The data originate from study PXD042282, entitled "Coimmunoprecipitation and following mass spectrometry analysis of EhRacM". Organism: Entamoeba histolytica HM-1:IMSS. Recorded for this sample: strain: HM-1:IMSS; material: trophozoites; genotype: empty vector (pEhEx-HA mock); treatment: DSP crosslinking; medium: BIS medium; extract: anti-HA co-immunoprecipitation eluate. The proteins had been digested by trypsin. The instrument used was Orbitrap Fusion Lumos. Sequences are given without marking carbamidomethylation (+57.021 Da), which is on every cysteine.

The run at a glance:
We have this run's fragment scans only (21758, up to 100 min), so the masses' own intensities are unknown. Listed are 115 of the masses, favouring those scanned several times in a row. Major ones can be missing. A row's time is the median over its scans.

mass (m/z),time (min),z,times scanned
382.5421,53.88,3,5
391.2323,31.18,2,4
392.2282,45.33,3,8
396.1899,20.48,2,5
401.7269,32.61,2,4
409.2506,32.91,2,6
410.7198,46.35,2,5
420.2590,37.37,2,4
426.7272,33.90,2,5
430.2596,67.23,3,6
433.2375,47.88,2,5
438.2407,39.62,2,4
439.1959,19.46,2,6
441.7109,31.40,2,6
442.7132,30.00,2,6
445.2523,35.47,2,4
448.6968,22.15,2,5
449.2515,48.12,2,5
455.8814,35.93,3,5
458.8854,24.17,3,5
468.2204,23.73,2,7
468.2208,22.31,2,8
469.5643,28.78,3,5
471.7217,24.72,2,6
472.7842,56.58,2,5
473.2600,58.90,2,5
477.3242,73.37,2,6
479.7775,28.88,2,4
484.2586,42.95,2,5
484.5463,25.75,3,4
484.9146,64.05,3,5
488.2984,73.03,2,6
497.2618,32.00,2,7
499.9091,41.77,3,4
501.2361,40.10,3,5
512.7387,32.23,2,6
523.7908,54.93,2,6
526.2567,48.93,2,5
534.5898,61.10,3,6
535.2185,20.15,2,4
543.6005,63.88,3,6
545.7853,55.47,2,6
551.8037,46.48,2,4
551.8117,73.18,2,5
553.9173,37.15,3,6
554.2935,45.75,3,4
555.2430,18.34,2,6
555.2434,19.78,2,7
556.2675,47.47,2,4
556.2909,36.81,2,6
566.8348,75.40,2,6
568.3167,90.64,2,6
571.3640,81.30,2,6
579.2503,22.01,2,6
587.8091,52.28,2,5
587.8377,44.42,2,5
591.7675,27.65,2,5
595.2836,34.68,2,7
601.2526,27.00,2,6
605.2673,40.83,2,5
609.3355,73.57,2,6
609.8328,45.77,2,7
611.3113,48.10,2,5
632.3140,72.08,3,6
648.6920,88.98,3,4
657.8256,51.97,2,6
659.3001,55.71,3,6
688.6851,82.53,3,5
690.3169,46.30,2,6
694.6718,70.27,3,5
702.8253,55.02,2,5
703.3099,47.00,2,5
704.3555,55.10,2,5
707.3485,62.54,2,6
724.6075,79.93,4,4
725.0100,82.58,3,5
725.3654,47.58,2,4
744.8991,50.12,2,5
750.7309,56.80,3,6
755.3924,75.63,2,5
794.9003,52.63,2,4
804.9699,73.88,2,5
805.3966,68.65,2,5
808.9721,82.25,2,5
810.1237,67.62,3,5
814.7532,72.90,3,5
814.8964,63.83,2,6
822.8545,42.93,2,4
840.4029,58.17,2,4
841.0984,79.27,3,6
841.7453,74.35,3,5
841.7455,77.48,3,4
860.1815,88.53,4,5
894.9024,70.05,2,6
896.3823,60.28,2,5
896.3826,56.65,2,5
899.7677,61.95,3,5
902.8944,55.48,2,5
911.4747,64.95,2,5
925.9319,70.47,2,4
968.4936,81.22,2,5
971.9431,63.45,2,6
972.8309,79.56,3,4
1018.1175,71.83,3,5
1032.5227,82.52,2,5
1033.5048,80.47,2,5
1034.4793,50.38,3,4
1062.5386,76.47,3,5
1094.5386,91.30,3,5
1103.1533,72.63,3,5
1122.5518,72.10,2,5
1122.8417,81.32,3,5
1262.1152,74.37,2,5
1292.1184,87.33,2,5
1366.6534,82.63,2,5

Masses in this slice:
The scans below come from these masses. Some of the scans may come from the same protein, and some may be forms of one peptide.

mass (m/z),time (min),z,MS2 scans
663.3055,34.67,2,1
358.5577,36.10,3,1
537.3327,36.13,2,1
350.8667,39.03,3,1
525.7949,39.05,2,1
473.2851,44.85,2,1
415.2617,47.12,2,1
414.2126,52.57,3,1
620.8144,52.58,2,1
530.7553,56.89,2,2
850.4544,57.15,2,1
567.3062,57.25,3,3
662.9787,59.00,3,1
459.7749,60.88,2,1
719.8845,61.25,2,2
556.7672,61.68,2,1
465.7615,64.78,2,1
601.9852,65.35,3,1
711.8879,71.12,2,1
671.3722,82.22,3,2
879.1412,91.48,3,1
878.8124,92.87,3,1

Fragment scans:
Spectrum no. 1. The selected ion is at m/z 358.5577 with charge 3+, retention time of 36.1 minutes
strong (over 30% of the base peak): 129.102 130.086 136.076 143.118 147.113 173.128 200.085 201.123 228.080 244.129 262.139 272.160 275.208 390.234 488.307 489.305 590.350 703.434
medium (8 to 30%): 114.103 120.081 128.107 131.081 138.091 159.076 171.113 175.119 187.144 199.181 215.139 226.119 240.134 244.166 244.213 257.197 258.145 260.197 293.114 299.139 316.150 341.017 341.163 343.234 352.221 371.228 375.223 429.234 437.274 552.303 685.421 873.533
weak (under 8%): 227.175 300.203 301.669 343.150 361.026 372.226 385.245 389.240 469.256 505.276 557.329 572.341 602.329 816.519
What each peak is: {"y1 +K": 147.11, "y2 +K": 275.21, "y3 +D": 390.23, "y4 +V": 489.31, "y5 +T": 590.35, "y6 +I": 703.43, "y6^2": 352.22, "y7 +I": 816.52, "y8 +G": 873.53, "y8^2": 437.27, "b2 +VT": 201.12, "b3 +G": 258.15, "b4 +I": 371.23, "y1-H2O": 129.10, "y1-NH3": 130.09, "y2-H2O": 257.20, "y3-H2O": 372.23, "y5-H2O": 572.34, "y6-H2O": 685.42, "b3-H2O": 240.13, "a2": 173.13, "a4": 343.23, "int TGI": 272.16, "int TVD": 316.15, "int TGII": 385.25, "int ITVD": 429.23}
Ranked matches:
1) VTGIITVDKK, probability 0.99
Source protein: Nuclease domain containing protein (EHI_101240, C4M8B5)

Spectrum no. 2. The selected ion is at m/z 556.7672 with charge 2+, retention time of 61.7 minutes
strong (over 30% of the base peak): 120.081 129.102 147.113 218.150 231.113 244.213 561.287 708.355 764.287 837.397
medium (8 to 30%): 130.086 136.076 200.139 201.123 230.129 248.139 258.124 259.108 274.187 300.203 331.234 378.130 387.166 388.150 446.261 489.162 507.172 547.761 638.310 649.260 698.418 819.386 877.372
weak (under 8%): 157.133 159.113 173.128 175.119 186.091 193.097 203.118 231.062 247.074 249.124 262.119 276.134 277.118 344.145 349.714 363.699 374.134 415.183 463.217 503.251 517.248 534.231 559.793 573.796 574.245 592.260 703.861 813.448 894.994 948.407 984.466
What each peak is: {"y1 +K": 147.11, "y2 +A": 218.15, "y3 +I": 331.23, "y4 +D": 446.26, "y5 +D": 561.29, "y6 +F": 708.36, "y7 +E": 837.40, "y8 +F": 984.47, "b2 +QF": 276.13, "y1-H2O": 129.10, "y1-NH3": 130.09, "y2-H2O": 200.14, "y2-NH3": 201.12, "y7-H2O": 819.39, "b2-H2O": 258.12, "b2-NH3": 259.11, "b3-H2O": 387.17, "b3-NH3": 388.15, "b4-H2O": 534.23, "b5-H2O": 649.26, "b6-H2O": 764.29, "b7-H2O": 877.37, "b8-H2O": 948.41, "a2": 248.14, "parent-H2O^2": 547.76, "int DD": 231.06, "int FE-CO": 249.12, "int FE": 277.12, "int DDI": 344.15, "int FDD": 378.13, "int DDIA": 415.18, "int EFDD": 507.17, "F immonium": 120.08}
Ranked matches:
1) QFEFDDIAK, probability 0.99
Source protein: Nuclease domain containing protein (EHI_101240, C4M8B5)

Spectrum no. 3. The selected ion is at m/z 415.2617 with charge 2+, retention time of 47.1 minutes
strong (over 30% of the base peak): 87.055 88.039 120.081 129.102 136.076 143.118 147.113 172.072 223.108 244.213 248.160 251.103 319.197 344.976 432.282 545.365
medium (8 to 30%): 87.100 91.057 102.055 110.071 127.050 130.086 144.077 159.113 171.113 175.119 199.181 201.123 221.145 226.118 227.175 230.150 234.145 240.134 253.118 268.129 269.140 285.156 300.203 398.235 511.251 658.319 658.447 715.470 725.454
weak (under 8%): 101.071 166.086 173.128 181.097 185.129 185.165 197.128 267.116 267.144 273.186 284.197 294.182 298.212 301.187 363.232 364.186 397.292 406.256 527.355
What each peak is: {"y1 +K": 147.11, "y2 +T": 248.16, "y3 +A": 319.20, "y4 +L": 432.28, "y5 +L": 545.37, "y5^2": 273.19, "y6 +L": 658.45, "y7 +G": 715.47, "b2 +NG": 172.07, "b3 +L": 285.16, "b4 +L": 398.24, "y1-H2O": 129.10, "y1-NH3": 130.09, "y2-H2O": 230.15, "y3-H2O": 301.19, "y5-H2O": 527.36, "b3-H2O": 267.14, "b3-NH3": 268.13, "a1": 87.06, "a2": 144.08, "parent-H2O^2": 406.26, "int GL-CO": 143.12, "int GL": 171.11, "int LA": 185.13, "int LL-CO": 199.18, "int LL": 227.18, "int GLL": 284.20, "int LLA": 298.21}
Ranked matches:
1) NGLLLATK, probability 0.99
Source protein: Nuclease domain containing protein (EHI_101240, C4M8B5)

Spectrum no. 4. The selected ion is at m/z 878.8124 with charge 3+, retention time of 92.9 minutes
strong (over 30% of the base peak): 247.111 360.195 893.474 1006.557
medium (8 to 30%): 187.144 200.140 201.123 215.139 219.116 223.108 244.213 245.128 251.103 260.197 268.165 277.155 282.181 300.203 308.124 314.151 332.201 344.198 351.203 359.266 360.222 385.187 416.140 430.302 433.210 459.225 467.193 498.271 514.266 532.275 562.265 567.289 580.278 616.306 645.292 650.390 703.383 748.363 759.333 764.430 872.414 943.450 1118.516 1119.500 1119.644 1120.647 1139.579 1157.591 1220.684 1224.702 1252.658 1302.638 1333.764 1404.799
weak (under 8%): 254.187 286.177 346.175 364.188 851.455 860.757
What each peak is: {"y2 +LK": 260.20, "y3 +V": 359.27, "y4 +A": 430.30, "y6 +GY": 650.39, "y7 +N": 764.43, "y8 +E": 893.47, "y9 +L": 1006.56, "y10 +L": 1119.64, "y11 +T": 1220.68, "y12 +I": 1333.76, "y13 +A": 1404.80, "b2 +M[Oxidation]V": 247.11, "b3 +I": 360.20, "b6 +PFV": 703.38, "a2": 219.12, "a3": 332.20, "int IT-CO": 187.14, "int IT": 215.14, "int PF": 245.13, "int AIT-H2O": 268.17, "int AIT": 286.18, "int PFV": 344.20, "y10 isotope": 1120.65}
Ranked matches:
1) M[Oxidation]VIPFVNGENIAITLLENGYAVLK, probability 0.99
Source protein: Nuclease domain containing protein (EHI_101240, C4M8B5)

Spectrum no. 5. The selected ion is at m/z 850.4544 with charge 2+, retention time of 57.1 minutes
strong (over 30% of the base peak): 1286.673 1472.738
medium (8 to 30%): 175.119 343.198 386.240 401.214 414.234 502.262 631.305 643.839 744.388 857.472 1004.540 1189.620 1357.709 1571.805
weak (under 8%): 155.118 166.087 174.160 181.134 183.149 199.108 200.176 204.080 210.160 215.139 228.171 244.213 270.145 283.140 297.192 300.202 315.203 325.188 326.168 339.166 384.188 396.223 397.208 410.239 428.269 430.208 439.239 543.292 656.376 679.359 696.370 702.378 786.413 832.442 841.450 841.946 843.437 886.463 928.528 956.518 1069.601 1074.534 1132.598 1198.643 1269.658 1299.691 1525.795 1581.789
What each peak is: {"y1 +R": 175.12, "y3 +PE": 401.21, "y4 +T": 502.26, "y5 +E": 631.31, "y6 +I": 744.39, "y7 +I": 857.47, "y8 +F": 1004.54, "y9 +Q": 1132.60, "y10 +G": 1189.62, "y11 +P": 1286.67, "y11^2": 643.84, "y12 +A": 1357.71, "y12^2": 679.36, "y13 +D": 1472.74, "y14 +V": 1571.81, "y14^2": 786.41, "b2 +KV": 228.17, "b3 +D": 343.20, "b4 +A": 414.23, "b7 +PGQ": 696.37, "b8 +F": 843.44, "b9 +I": 956.52, "b10 +I": 1069.60, "b11 +E": 1198.64, "b12 +T": 1299.69, "b14 +PE": 1525.80, "y3-NH3": 384.19, "b2-H2O": 210.16, "b3-H2O": 325.19, "b3-NH3": 326.17, "b4-H2O": 396.22, "b4-NH3": 397.21, "a2": 200.18, "a3": 315.20, "a4": 386.24, "a9": 928.53, "parent-H2O^2": 841.45, "parent-NH3^2": 841.95, "int TP": 199.11, "int PGQ": 283.14, "int PGQF": 430.21, "int PGQFI": 543.29, "int PGQFII": 656.38}
Ranked matches:
1) KVDAPGQFIIETPER, probability 0.99
Source protein: Nuclease domain containing protein (EHI_101240, C4M8B5)

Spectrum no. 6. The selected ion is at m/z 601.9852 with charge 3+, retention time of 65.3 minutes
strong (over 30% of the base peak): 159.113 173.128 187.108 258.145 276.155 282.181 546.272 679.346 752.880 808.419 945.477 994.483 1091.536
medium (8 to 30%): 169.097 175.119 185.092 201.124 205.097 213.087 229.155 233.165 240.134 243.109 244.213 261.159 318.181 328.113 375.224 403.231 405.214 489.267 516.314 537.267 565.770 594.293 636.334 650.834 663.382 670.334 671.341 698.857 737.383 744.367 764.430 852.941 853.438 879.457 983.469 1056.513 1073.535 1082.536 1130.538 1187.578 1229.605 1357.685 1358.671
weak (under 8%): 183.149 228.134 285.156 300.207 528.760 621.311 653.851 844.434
What each peak is: {"y2 +EK": 276.16, "y3 +V": 375.22, "y4 +N": 489.27, "y5 +F": 636.33, "y6 +T": 737.38, "y7 +A": 808.42, "y8 +H": 945.48, "y9 +Q": 1073.54, "y9^2": 537.27, "y10 +N": 1187.58, "y10^2": 594.29, "y11^2 +I": 650.83, "y12 +G": 1357.69, "y12^2": 679.35, "y13^2 +F": 752.88, "y15^2 +SL": 852.94, "b2 +VS": 187.11, "y2-H2O": 258.15, "y9-NH3": 1056.51, "y9-NH3^2": 528.76, "y12-H2O^2": 670.33, "y13-NH3^2": 744.37, "b2-H2O": 169.10, "b3-H2O": 282.18, "a2": 159.11, "int SL-CO": 173.13, "int SL": 201.12, "int FG": 205.10, "int IN": 228.13, "int LF-CO": 233.17, "int NQ": 243.11, "int LF": 261.16, "int GIN": 285.16, "int LFG": 318.18, "int SLFG": 405.21, "y15^2 isotope": 853.44}
Ranked matches:
1) VSLFGINQHATFNVEK, probability 0.99
Source protein: Nuclease domain containing protein (EHI_101240, C4M8B5)
Likely co-fragmented peptide: IPDDTFILDR, charge 2, m/z 602.81; its peaks: y1 175.12, y3 403.23, y4 516.31, y5 663.38, y6 764.43, y7 879.46, y8 994.48, y9 1091.54

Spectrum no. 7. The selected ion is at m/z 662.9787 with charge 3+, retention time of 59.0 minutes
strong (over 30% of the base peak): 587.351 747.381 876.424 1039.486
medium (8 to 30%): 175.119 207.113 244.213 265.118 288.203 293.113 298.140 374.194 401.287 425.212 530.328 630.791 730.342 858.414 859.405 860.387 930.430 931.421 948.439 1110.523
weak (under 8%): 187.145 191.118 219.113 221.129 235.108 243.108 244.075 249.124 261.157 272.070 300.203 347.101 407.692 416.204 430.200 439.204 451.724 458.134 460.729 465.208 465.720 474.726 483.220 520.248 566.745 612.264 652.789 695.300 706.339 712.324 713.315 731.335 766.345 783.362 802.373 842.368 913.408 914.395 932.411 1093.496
What each peak is: {"y1 +R": 175.12, "y2 +L": 288.20, "y3 +L": 401.29, "y4 +E": 530.33, "y5 +G": 587.35, "y6 +C": 747.38, "y6^2": 374.19, "y7 +E": 876.42, "y8 +Y": 1039.49, "y8^2": 520.25, "y9 +A": 1110.52, "b2 +QN": 243.11, "b6": 730.34, "b7^2 +F": 439.20, "b8 +A": 948.44, "b8^2": 474.73, "y7-H2O": 858.41, "b4-NH3": 483.22, "b5-NH3": 612.26, "b6-H2O": 712.32, "b6-NH3": 713.32, "b7-H2O^2": 430.20, "b8-H2O": 930.43, "b8-NH3": 931.42, "b8-H2O^2": 465.72, "b9-H2O": 1093.50, "int FA-CO": 191.12, "int AY-CO": 207.11, "int FA": 219.11, "int TF-CO": 221.13, "int AY": 235.11, "int TF": 249.12, "int YE-CO": 265.12, "int YE": 293.11, "int ECG": 347.10}
Ranked matches:
1) QNKEETFAYECGELLR, probability 0.99
Source protein: Nuclease domain containing protein (EHI_101240, C4M8B5)

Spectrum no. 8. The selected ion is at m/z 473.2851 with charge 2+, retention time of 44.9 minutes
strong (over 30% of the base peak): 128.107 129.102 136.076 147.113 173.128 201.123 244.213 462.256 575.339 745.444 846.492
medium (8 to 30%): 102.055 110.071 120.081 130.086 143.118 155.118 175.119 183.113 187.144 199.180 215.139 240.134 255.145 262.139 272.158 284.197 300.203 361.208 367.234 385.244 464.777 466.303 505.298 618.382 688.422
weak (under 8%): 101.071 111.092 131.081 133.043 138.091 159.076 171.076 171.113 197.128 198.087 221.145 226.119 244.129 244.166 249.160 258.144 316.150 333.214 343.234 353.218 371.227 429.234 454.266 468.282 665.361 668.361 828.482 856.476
Relative to scan 1, this peptide measures about 128.10 Da lighter. Recurring here: that scan's b2, b3, b4 and y1. Shifted by that mass: that scan's y3 to 262.14 (y2 here), y4 to 361.21 (y3 here), y5 to 462.26 (y4 here), y6 to 575.34 (y5 here), y7 to 688.42 (y6 here).
What each peak is: {"y1 +K": 147.11, "y2 +D": 262.14, "y3 +V": 361.21, "y4 +T": 462.26, "y5 +I": 575.34, "y6 +I": 688.42, "y7 +G": 745.44, "y8 +T": 846.49, "b2 +VT": 201.12, "b3 +G": 258.14, "b4 +I": 371.23, "y1-H2O": 129.10, "y1-NH3": 130.09, "y2-H2O": 244.13, "y8-H2O": 828.48, "b2-H2O": 183.11, "b3-H2O": 240.13, "b4-H2O": 353.22, "b5-H2O": 466.30, "a2": 173.13, "a4": 343.23, "int TG-CO": 131.08, "int GI-CO": 143.12, "int TG": 159.08, "int GI": 171.11, "int IT-CO": 187.14, "int IT-H2O": 197.13, "int IT": 215.14, "int TGI": 272.16, "int GII": 284.20, "int TVD": 316.15, "int TGII": 385.24, "int ITVD": 429.23}
Ranked matches:
1) VTGIITVDK, probability 0.99
Source protein: Nuclease domain containing protein (EHI_101240, C4M8B5)

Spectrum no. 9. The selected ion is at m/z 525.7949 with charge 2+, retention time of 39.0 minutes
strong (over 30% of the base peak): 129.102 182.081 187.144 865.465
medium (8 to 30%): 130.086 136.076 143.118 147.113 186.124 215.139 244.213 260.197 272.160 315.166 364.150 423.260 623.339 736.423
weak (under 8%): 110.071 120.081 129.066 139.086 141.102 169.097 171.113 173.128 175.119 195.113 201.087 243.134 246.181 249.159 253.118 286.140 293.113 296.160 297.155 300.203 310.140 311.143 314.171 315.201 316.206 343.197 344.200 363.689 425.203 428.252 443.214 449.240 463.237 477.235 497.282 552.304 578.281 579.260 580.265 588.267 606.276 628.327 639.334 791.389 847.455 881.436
What each peak is: {"y1 +K": 147.11, "y2 +I": 260.20, "y3 +Y": 423.26, "y4 +E": 552.30, "y5 +A": 623.34, "y6 +I": 736.42, "y7 +E": 865.47, "y8^2 +K": 497.28, "b2 +GK": 186.12, "b3 +E": 315.17, "b4 +I": 428.25, "b6 +AE": 628.33, "b7 +Y": 791.39, "y1-H2O": 129.10, "y1-NH3": 130.09, "y7-H2O": 847.46, "b2-NH3": 169.10, "b3-H2O": 297.16, "int EIA-H2O": 296.16, "int EIA": 314.17, "int AEY": 364.15, "int EIAE": 443.21, "int IAEY": 477.24, "Y immonium": 136.08}
Ranked matches:
1) GKEIAEYIK, probability 0.99
Source protein: Nuclease domain containing protein (EHI_101240, C4M8B5)

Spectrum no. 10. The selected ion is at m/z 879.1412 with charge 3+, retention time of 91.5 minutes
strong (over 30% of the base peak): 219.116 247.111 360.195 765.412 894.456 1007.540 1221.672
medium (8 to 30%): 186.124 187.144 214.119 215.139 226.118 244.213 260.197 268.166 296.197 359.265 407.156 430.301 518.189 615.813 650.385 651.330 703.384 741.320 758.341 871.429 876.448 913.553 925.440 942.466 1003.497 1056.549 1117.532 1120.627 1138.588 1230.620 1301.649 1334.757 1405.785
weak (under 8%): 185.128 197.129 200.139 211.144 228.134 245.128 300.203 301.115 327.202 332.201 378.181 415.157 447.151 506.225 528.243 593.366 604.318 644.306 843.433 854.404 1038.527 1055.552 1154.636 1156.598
Against scan 4, this peptide measures about 0.99 Da heavier. The peaks in common include that scan's b2, b3, b6, y2, y3, y4 and y6. Shifted by that mass: scan 4's y7 to 765.41, y8 to 894.46, y9 to 1007.54, y10 to 1120.63, y11 to 1221.67.
What each peak is: {"y2 +LK": 260.20, "y3 +V": 359.27, "y4 +A": 430.30, "y5 +Y": 593.37, "y6 +G": 650.39, "y7 +N[Deamidated]": 765.41, "y8 +E": 894.46, "y9 +L": 1007.54, "y10 +L": 1120.63, "y11 +T": 1221.67, "y12 +I": 1334.76, "y13 +A": 1405.79, "b2 +M[Oxidation]V": 247.11, "b3 +I": 360.20, "b5 +PF": 604.32, "b6 +V": 703.38, "b9 +NGE": 1003.50, "b10 +N": 1117.53, "b11 +I": 1230.62, "b12 +A": 1301.65, "y8-H2O": 876.45, "b3-CH4SO": 296.20, "a2": 219.12, "a3": 332.20, "int IA": 185.13, "int VN-CO": 186.12, "int IT-CO": 187.14, "int IT-H2O": 197.13, "int NI-CO": 200.14, "int IP": 211.14, "int VN": 214.12, "int IT": 215.14, "int NI": 228.13, "int PF": 245.13, "int NGE": 301.12, "int N[Deamidated]GYA": 407.16, "int NGEN": 415.16, "int PFVNGE": 644.31}
Ranked matches:
1) M[Oxidation]VIPFVNGENIAITLLEN[Deamidated]GYAVLK, probability 0.99
Source protein: Nuclease domain containing protein (EHI_101240, C4M8B5)

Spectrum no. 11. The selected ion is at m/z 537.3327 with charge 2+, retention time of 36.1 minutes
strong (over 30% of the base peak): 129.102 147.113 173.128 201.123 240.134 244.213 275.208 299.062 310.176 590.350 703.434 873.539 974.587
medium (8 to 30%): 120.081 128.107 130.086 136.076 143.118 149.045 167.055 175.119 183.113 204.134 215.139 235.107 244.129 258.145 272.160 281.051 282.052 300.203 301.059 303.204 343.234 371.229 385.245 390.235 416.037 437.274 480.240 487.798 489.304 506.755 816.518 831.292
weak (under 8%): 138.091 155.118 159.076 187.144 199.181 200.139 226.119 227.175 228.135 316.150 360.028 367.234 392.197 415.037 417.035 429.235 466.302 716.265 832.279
Same neutral mass as scan 1, at another charge and at about the same time. Shared peaks include scan 1's y2, y3, y4, y5, y6, y7, y8 and y8^2.
What each peak is: {"y1 +K": 147.11, "y2 +K": 275.21, "y3 +D": 390.24, "y4 +V": 489.30, "y5 +T": 590.35, "y6 +I": 703.43, "y7 +I": 816.52, "y8 +G": 873.54, "y8^2": 437.27, "y9 +T": 974.59, "y9^2": 487.80, "b2 +VT": 201.12, "b3 +G": 258.15, "b4 +I": 371.23, "y1-H2O": 129.10, "y1-NH3": 130.09, "b2-H2O": 183.11, "b3-H2O": 240.13, "b5-H2O": 466.30, "a2": 173.13, "a4": 343.23, "int TG": 159.08, "int IT-CO": 187.14, "int II-CO": 199.18, "int IT": 215.14, "int II": 227.18, "int DK": 244.13, "int TGI": 272.16, "int TVD": 316.15, "int TGII": 385.25, "int ITVD": 429.24}
Ranked matches:
1) VTGIITVDKK, probability 0.99
Source protein: Nuclease domain containing protein (EHI_101240, C4M8B5)

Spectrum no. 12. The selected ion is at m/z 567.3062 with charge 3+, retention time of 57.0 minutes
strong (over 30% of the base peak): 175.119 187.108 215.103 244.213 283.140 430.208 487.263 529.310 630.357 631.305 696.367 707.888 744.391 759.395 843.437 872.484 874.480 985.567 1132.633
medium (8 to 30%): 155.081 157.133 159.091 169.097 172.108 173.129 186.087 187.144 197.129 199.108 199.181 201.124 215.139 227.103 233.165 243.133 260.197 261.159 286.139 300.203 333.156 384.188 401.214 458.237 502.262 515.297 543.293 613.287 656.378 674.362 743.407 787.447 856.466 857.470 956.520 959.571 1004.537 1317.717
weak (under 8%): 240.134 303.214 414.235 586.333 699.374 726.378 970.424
What each peak is: {"y2 +RK": 303.21, "y4 +PE": 529.31, "y5 +T": 630.36, "y6 +E": 759.40, "y7 +I": 872.48, "y8 +I": 985.57, "y9 +F": 1132.63, "y11 +GQ": 1317.72, "y12^2 +P": 707.89, "y13^2 +A": 743.41, "b2 +VD": 215.10, "b3 +A": 286.14, "y12-NH3^2": 699.37, "a2": 187.11, "int PGQ": 283.14, "int GQF": 333.16, "int PGQF": 430.21, "int PGQFI": 543.29, "int PGQFII": 656.38}
Ranked matches:
1) VDAPGQFIIETPERK, probability 0.95
Source protein: Nuclease domain containing protein (EHI_101240, C4M8B5)

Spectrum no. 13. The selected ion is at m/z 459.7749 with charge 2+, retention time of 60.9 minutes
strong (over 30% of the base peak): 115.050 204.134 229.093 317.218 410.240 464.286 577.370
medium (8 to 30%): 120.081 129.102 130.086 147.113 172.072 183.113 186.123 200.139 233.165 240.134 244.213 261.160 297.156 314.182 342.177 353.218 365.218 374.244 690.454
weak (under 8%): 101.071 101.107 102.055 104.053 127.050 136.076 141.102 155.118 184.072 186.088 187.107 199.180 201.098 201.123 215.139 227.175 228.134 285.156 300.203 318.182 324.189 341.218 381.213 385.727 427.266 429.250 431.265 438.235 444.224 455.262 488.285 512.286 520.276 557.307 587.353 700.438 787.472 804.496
What each peak is: {"y1 +K": 147.11, "y2 +G": 204.13, "y3 +I": 317.22, "y4 +F": 464.29, "y5 +L": 577.37, "y6 +I": 690.45, "y7 +N": 804.50, "y8^2 +G": 431.27, "b2 +GG": 115.05, "b3 +N": 229.09, "b4 +I": 342.18, "b5 +L": 455.26, "y1-H2O": 129.10, "y1-NH3": 130.09, "y2-H2O": 186.12, "y2-NH3": 187.11, "y7-NH3": 787.47, "b5-NH3": 438.24, "a3": 201.10, "a4": 314.18, "a5": 427.27, "int GN": 172.07, "int IL-CO": 199.18, "int NI-CO": 200.14, "int IL": 227.18, "int NI": 228.13, "int LF-CO": 233.17, "int LF": 261.16, "int GNI": 285.16, "int FIG": 318.18, "int NIL": 341.22, "int ILF": 374.24, "int NILF": 488.29, "K immonium": 101.11, "F immonium": 120.08}
Ranked matches:
1) GGNILFIGK, probability 0.99
Source protein: Nuclease domain containing protein (EHI_101240, C4M8B5)

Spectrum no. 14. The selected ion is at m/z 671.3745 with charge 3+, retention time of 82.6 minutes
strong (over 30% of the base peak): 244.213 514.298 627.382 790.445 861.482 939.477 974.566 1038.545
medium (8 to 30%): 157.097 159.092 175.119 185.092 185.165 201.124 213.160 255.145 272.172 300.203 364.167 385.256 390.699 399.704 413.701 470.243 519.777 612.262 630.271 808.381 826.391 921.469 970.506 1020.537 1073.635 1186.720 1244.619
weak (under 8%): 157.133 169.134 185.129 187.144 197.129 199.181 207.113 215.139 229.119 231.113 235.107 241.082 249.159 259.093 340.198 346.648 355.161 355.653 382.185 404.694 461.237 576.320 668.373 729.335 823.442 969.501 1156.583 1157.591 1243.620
What each peak is: {"y1 +R": 175.12, "y2 +P": 272.17, "y3 +L": 385.26, "y4 +E": 514.30, "y5 +L": 627.38, "y6 +Y": 790.45, "y7 +A": 861.48, "y8 +I": 974.57, "y9 +V": 1073.64, "y10 +I": 1186.72, "b2 +EE": 259.09, "b5 +EKN": 630.27, "b6^2 +P": 364.17, "b7 +V": 826.39, "b7^2": 413.70, "b8 +I": 939.48, "b8^2": 470.24, "b9 +V": 1038.55, "b9^2": 519.78, "b10^2 +I": 576.32, "y2-NH3": 255.15, "b2-H2O": 241.08, "b5-H2O": 612.26, "b6-H2O^2": 355.16, "b6-NH3^2": 355.65, "b7-H2O": 808.38, "b7-H2O^2": 404.69, "b8-H2O": 921.47, "b8-H2O^2": 461.24, "b9-H2O": 1020.54, "int IA-CO": 157.13, "int PV-CO": 169.13, "int IA": 185.13, "int VI-CO": 185.17, "int PV": 197.13, "int AY-CO": 207.11, "int VI": 213.16, "int AY": 235.11, "int KNP": 340.20}
Ranked matches:
1) EEEKNPVIVIAYLELPR, probability 0.99
Source protein: Nuclease domain containing protein (EHI_101240, C4M8B5)

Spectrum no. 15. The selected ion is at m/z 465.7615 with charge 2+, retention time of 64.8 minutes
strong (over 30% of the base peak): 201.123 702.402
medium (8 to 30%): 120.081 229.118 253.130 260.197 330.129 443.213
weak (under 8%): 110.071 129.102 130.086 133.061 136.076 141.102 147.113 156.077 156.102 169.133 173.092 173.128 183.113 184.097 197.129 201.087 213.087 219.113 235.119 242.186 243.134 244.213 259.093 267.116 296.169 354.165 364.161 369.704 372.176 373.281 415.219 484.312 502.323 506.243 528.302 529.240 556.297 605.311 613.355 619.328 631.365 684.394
What each peak is: {"y1 +K": 147.11, "y2 +L": 260.20, "y3 +L": 373.28, "y4 +E": 502.32, "y5 +E": 631.37, "y6 +A": 702.40, "b2 +DI": 229.12, "y1-H2O": 129.10, "y1-NH3": 130.09, "y2-H2O": 242.19, "y4-H2O": 484.31, "y5-H2O": 613.36, "y6-H2O": 684.39, "a2": 201.12, "int AE-CO": 173.09, "int AE": 201.09, "int EL": 243.13, "int EE": 259.09, "int AEE": 330.13, "int EEL-H2O": 354.17, "int EEL": 372.18, "int IAEE": 443.21}
Ranked matches:
1) DIAEELLK, probability 0.99
Source protein: Nuclease domain containing protein (EHI_101240, C4M8B5)

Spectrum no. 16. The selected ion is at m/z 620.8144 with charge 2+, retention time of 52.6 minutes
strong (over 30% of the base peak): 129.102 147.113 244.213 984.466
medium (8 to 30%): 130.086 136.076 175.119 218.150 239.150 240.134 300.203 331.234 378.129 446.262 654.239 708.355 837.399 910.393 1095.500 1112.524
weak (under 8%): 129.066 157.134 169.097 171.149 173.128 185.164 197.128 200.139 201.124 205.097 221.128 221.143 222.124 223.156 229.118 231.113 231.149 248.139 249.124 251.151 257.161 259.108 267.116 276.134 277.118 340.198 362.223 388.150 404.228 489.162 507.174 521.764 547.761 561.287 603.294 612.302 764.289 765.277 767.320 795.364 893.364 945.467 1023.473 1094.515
Against scan 2, the neutral mass is about 128.09 Da heavier. Recurring here: scan 2's y1, y2, y3, y4, y5, y6, y7 and y8. Shifted by that mass: scan 2's b2 to 404.23 (b3 here).
What each peak is: {"y1 +K": 147.11, "y2 +A": 218.15, "y3 +I": 331.23, "y4 +D": 446.26, "y5 +D": 561.29, "y6 +F": 708.36, "y7 +E": 837.40, "y8 +F": 984.47, "y9 +Q": 1112.52, "b2 +KQ": 257.16, "b3 +F": 404.23, "b6 +EFD": 795.36, "b7 +D": 910.39, "b8 +I": 1023.47, "b9 +A": 1094.52, "b9^2": 547.76, "y1-H2O": 129.10, "y1-NH3": 130.09, "y2-H2O": 200.14, "y2-NH3": 201.12, "y9-NH3": 1095.50, "b2-H2O": 239.15, "b2-NH3": 240.13, "b7-NH3": 893.36, "parent-NH3^2": 612.30, "int DI": 229.12, "int QF-CO": 248.14, "int FE-CO": 249.12, "int FE-H2O": 259.11, "int QF": 276.13, "int FE": 277.12, "int FDD": 378.13, "int EFDD": 507.17}
Ranked matches:
1) KQFEFDDIAK, probability 0.99
Source protein: Nuclease domain containing protein (EHI_101240, C4M8B5)

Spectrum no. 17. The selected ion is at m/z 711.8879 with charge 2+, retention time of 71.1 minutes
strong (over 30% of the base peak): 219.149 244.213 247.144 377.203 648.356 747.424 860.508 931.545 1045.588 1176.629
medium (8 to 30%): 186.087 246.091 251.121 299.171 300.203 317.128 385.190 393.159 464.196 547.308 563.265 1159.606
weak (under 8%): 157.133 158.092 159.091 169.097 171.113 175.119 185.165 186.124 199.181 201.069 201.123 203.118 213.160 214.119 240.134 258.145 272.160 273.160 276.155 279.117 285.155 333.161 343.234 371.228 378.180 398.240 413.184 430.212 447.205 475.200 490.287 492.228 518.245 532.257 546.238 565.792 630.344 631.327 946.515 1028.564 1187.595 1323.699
What each peak is: {"y2 +EK": 276.16, "y3 +T": 377.20, "y4 +I": 490.29, "y5 +G": 547.31, "y6 +T": 648.36, "y7 +V": 747.42, "y8 +I": 860.51, "y9 +A": 931.55, "y10 +N": 1045.59, "y11 +M": 1176.63, "y12 +F": 1323.70, "b2 +VF": 247.14, "b3 +M": 378.18, "b4 +N": 492.23, "b5 +A": 563.27, "y2-H2O": 258.15, "y6-H2O": 630.34, "y6-NH3": 631.33, "y11-NH3": 1159.61, "b4-NH3": 475.20, "b5-NH3": 546.24, "b10-H2O": 1028.56, "a2": 219.15, "int NA-CO": 158.09, "int GI": 171.11, "int IV-CO": 185.17, "int NA": 186.09, "int VT": 201.12, "int IV": 213.16, "int MN": 246.09, "int FM-CO": 251.12, "int TGI": 272.16, "int FM": 279.12, "int NAI": 299.17, "int MNA": 317.13, "int IVTG": 371.23, "int FMN": 393.16, "int NAIV": 398.24, "int MNAI": 430.21, "int FMNA": 464.20}
Ranked matches:
1) VFMNAIVTGITEK, probability 0.99
Source protein: Nuclease domain containing protein (EHI_101240, C4M8B5)

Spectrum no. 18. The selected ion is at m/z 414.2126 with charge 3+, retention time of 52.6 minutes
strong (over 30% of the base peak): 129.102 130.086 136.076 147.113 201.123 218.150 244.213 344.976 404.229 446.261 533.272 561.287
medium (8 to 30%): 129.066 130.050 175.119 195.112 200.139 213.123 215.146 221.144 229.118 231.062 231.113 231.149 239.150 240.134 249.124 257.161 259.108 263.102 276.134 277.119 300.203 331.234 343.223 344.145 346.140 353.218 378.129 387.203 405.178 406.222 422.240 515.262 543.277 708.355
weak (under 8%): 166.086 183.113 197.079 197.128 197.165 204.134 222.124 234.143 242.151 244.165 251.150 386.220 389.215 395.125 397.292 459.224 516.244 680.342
Same neutral mass as scan 16, at another charge and at about the same time. The peaks in common include that scan's b2, b3, y1, y2, y3, y4, y5 and y6.
What each peak is: {"y1 +K": 147.11, "y2 +A": 218.15, "y3 +I": 331.23, "y4 +D": 446.26, "y5 +D": 561.29, "y6 +F": 708.36, "b2 +KQ": 257.16, "b3 +F": 404.23, "b4 +E": 533.27, "b5 +F": 680.34, "y1-H2O": 129.10, "y1-NH3": 130.09, "y2-H2O": 200.14, "y2-NH3": 201.12, "y5-H2O": 543.28, "b2-H2O": 239.15, "b2-NH3": 240.13, "b3-H2O": 386.22, "b3-NH3": 387.20, "b4-H2O": 515.26, "b4-NH3": 516.24, "int DI": 229.12, "int DD": 231.06, "int FE-CO": 249.12, "int FE-H2O": 259.11, "int FD": 263.10, "int QF": 276.13, "int FE": 277.12, "int DDI": 344.15, "int FDD": 378.13, "int QFE": 405.18}
Ranked matches:
1) KQFEFDDIAK, probability 0.99
Source protein: Nuclease domain containing protein (EHI_101240, C4M8B5)

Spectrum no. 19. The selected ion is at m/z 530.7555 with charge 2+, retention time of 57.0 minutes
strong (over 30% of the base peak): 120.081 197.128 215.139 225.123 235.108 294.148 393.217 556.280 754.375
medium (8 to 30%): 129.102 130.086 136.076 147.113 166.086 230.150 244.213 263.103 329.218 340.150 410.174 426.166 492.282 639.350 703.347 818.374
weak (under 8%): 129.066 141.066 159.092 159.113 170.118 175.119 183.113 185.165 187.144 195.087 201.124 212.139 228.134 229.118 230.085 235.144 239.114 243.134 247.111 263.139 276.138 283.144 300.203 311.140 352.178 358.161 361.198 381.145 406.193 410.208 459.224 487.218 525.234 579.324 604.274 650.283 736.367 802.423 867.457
What each peak is: {"y1 +K": 147.11, "y2 +M[Oxidation]": 294.15, "y3 +V": 393.22, "y4 +Y": 556.28, "y5 +F": 703.35, "y5^2": 352.18, "y6 +D": 818.37, "b2 +EL": 243.13, "b3 +D": 358.16, "y1-H2O": 129.10, "y1-NH3": 130.09, "y2-CH4SO": 230.15, "y2-H2O": 276.14, "y3-CH4SO": 329.22, "y4-CH4SO": 492.28, "y5-CH4SO": 639.35, "y6-CH4SO": 754.38, "y7-CH4SO": 867.46, "b2-H2O": 225.12, "b3-H2O": 340.15, "b4-H2O": 487.22, "b5-H2O": 650.28, "a2": 215.14, "int LD-CO": 201.12, "int LD": 229.12, "int DF-CO": 235.11, "int YV-CO": 235.14, "int VM[Oxidation]": 247.11, "int DF": 263.10, "int YV": 263.14, "int FY-CO": 283.14, "int FY": 311.14, "int YVM[Oxidation]": 410.17, "int FYV": 410.21, "int DFY": 426.17, "int DFYV": 525.23, "F immonium": 120.08, "Y immonium": 136.08}
Ranked matches:
1) ELDFYVM[Oxidation]K, probability 0.99
Source protein: Nuclease domain containing protein (EHI_101240, C4M8B5)

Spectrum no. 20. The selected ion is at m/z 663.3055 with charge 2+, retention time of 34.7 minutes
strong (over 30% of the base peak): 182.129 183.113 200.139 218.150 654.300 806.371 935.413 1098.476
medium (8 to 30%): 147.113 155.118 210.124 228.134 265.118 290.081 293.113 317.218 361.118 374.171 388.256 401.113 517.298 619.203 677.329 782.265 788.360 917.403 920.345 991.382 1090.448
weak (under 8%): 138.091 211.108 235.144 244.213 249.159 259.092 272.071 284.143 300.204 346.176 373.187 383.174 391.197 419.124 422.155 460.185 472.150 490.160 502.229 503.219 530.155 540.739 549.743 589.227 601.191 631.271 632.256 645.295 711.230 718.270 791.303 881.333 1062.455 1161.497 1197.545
What each peak is: {"y1 +K": 147.11, "y2 +A": 218.15, "y3 +V": 317.22, "y4 +A": 388.26, "y5 +E": 517.30, "y6 +C": 677.33, "y7 +E": 806.37, "y8 +E": 935.41, "y9 +Y": 1098.48, "y9^2": 549.74, "y10 +V": 1197.55, "b2 +QV": 228.13, "b3 +Y": 391.20, "y7-H2O": 788.36, "y8-H2O": 917.40, "y9-H2O^2": 540.74, "b2-H2O": 210.12, "b2-NH3": 211.11, "b3-H2O": 373.19, "b3-NH3": 374.17, "b4-H2O": 502.23, "b5-H2O": 631.27, "b5-NH3": 632.26, "b6-H2O": 791.30, "b7-H2O": 920.35, "b8-H2O": 991.38, "b9-H2O": 1090.45, "b10-H2O": 1161.50, "a2": 200.14, "parent-H2O^2": 654.30, "int EE": 259.09, "int YE-CO": 265.12, "int EC-H2O": 272.07, "int EC": 290.08, "int YE": 293.11, "int CEA": 361.12, "int EEC-H2O": 401.11, "int EEC": 419.12, "int YEE": 422.16, "int CEAV": 460.19, "int ECEA": 490.16}
Ranked matches:
1) QVYEECEAVAK, probability 0.99
Source protein: Nuclease domain containing protein (EHI_101240, C4M8B5)

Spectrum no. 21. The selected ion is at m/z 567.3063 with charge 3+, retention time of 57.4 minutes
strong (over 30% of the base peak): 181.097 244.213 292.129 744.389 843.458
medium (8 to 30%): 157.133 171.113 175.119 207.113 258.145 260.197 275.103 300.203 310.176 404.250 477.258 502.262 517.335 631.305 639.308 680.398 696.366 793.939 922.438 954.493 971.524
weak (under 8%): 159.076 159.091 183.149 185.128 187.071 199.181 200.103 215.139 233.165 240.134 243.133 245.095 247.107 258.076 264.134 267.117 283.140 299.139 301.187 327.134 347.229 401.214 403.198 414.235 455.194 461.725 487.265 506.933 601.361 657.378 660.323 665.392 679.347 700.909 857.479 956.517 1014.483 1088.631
Same neutral mass as scan 5, at another charge and at about the same time. The peaks in common include that scan's b7, b9, y1, y3, y4, y5, y6 and y7.
What each peak is: {"y1 +R": 175.12, "y3 +PE": 401.21, "y4 +T": 502.26, "y5 +E": 631.31, "y6 +I": 744.39, "y7 +I": 857.48, "b4": 414.24, "b7 +PGQ": 696.37, "b9 +FI": 956.52}
Ranked matches:
1) KVDAPGQFIIETPER, probability 0.99
Source protein: Nuclease domain containing protein (EHI_101240, C4M8B5)

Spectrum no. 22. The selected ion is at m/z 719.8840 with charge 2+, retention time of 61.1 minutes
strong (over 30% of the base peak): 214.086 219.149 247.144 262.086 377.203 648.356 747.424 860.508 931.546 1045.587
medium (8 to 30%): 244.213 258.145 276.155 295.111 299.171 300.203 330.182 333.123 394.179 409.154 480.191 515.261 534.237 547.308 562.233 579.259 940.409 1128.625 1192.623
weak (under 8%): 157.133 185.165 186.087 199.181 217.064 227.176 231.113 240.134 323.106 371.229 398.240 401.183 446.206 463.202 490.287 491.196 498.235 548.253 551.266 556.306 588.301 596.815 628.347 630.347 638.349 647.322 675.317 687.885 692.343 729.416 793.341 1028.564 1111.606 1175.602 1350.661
Relative to scan 17, the neutral mass is about 15.99 Da heavier. The peaks in common include scan 17's y3, y4, y5, y6, y7, y8, y9 and y10. Moved by the same mass: that scan's b3 to 394.18, b5 to 579.26, y11 to 1192.62.
What each peak is: {"y2 +EK": 276.16, "y3 +T": 377.20, "y4 +I": 490.29, "y5 +G": 547.31, "y6 +T": 648.36, "y7 +V": 747.42, "y8 +I": 860.51, "y9 +A": 931.55, "y10 +N": 1045.59, "y11 +M[Oxidation]": 1192.62, "y11^2": 596.82, "b2 +VF": 247.14, "b3 +M[Oxidation]": 394.18, "b5 +NA": 579.26, "b6 +I": 692.34, "y2-H2O": 258.15, "y6-H2O": 630.35, "y7-H2O": 729.42, "y10-NH3": 1028.56, "y11-CH4SO": 1128.63, "y11-NH3": 1175.60, "y11-NH3^2": 588.30, "b3-CH4SO": 330.18, "b4-NH3": 491.20, "b5-CH4SO": 515.26, "b5-NH3": 562.23, "b6-CH4SO": 628.35, "b6-NH3": 675.32, "a2": 219.15, "a5": 551.27, "parent-CH4SO^2": 687.89, "int NA": 186.09, "int M[Oxidation]N": 262.09, "int FM[Oxidation]": 295.11, "int NAI": 299.17, "int M[Oxidation]NA": 333.12, "int IVTG": 371.23, "int NAIV": 398.24, "int FM[Oxidation]N": 409.15, "int M[Oxidation]NAI": 446.21, "int FM[Oxidation]NA": 480.19}
Ranked matches:
1) VFM[Oxidation]NAIVTGITEK, probability 0.99
Source protein: Nuclease domain containing protein (EHI_101240, C4M8B5)

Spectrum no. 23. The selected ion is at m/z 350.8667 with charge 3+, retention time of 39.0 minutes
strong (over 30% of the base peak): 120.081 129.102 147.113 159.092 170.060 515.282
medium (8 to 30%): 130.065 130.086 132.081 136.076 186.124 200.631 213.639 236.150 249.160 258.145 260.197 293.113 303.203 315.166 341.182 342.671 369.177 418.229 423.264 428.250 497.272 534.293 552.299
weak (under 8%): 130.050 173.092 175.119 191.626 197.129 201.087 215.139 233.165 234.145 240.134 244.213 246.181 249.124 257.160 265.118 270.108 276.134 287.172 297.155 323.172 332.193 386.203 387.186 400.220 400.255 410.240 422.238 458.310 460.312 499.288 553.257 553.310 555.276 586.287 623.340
The same neutral mass as scan 9, at another charge and at about the same time. Recurring here: that scan's b2, b3, b4, y1, y2, y3, y4 and y5.
What each peak is: {"y1 +K": 147.11, "y2 +I": 260.20, "y3 +Y": 423.26, "y4 +E": 552.30, "y5 +A": 623.34, "b2 +GK": 186.12, "b3 +E": 315.17, "b4 +I": 428.25, "b5 +A": 499.29, "y1-H2O": 129.10, "y1-NH3": 130.09, "y4-H2O": 534.29, "b3-H2O": 297.16, "b4-H2O": 410.24, "a3": 287.17, "a4": 400.26, "Y immonium": 136.08}
Ranked matches:
1) GKEIAEYIK, probability 0.99
Source protein: Nuclease domain containing protein (EHI_101240, C4M8B5)

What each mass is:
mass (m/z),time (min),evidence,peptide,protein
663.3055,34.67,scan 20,QVYEECEAVAK,Nuclease domain containing protein (C4M8B5)
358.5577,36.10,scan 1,VTGIITVDKK,Nuclease domain containing protein (C4M8B5)
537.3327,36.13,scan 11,VTGIITVDKK,Nuclease domain containing protein (C4M8B5)
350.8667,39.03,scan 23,GKEIAEYIK,Nuclease domain containing protein (C4M8B5)
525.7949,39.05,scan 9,GKEIAEYIK,Nuclease domain containing protein (C4M8B5)
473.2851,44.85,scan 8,VTGIITVDK,Nuclease domain containing protein (C4M8B5)
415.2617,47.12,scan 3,NGLLLATK,Nuclease domain containing protein (C4M8B5)
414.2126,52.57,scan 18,KQFEFDDIAK,Nuclease domain containing protein (C4M8B5)
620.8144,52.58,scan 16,KQFEFDDIAK,Nuclease domain containing protein (C4M8B5)
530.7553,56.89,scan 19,ELDFYVM[Oxidation]K,Nuclease domain containing protein (C4M8B5)
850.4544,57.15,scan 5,KVDAPGQFIIETPER,Nuclease domain containing protein (C4M8B5)
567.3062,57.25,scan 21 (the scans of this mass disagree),KVDAPGQFIIETPER,Nuclease domain containing protein (C4M8B5)
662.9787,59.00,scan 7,QNKEETFAYECGELLR,Nuclease domain containing protein (C4M8B5)
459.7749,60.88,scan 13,GGNILFIGK,Nuclease domain containing protein (C4M8B5)
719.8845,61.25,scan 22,VFM[Oxidation]NAIVTGITEK,Nuclease domain containing protein (C4M8B5)
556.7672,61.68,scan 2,QFEFDDIAK,Nuclease domain containing protein (C4M8B5)
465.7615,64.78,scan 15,DIAEELLK,Nuclease domain containing protein (C4M8B5)
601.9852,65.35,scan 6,VSLFGINQHATFNVEK,Nuclease domain containing protein (C4M8B5)
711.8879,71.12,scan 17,VFMNAIVTGITEK,Nuclease domain containing protein (C4M8B5)
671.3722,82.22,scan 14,EEEKNPVIVIAYLELPR,Nuclease domain containing protein (C4M8B5)
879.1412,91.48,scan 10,M[Oxidation]VIPFVNGENIAITLLEN[Deamidated]GYAVLK,Nuclease domain containing protein (C4M8B5)
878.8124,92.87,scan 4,M[Oxidation]VIPFVNGENIAITLLENGYAVLK,Nuclease domain containing protein (C4M8B5)

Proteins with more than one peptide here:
- Scans 1, 2, 3, 4, 5, 6, 7, 8, 9, 10, 11, 12, 13, 14, 15, 16, 17, 18, 19, 20, 21, 22 and 23: 17 peptides of Nuclease domain containing protein (EHI_101240, C4M8B5). These scans cover residues 21-41, 43-59, 64-79, 103-126, 129-137, 171-178, 186-201, 205-230, 256-273, 291-301 and 342-350 of its 843 residues.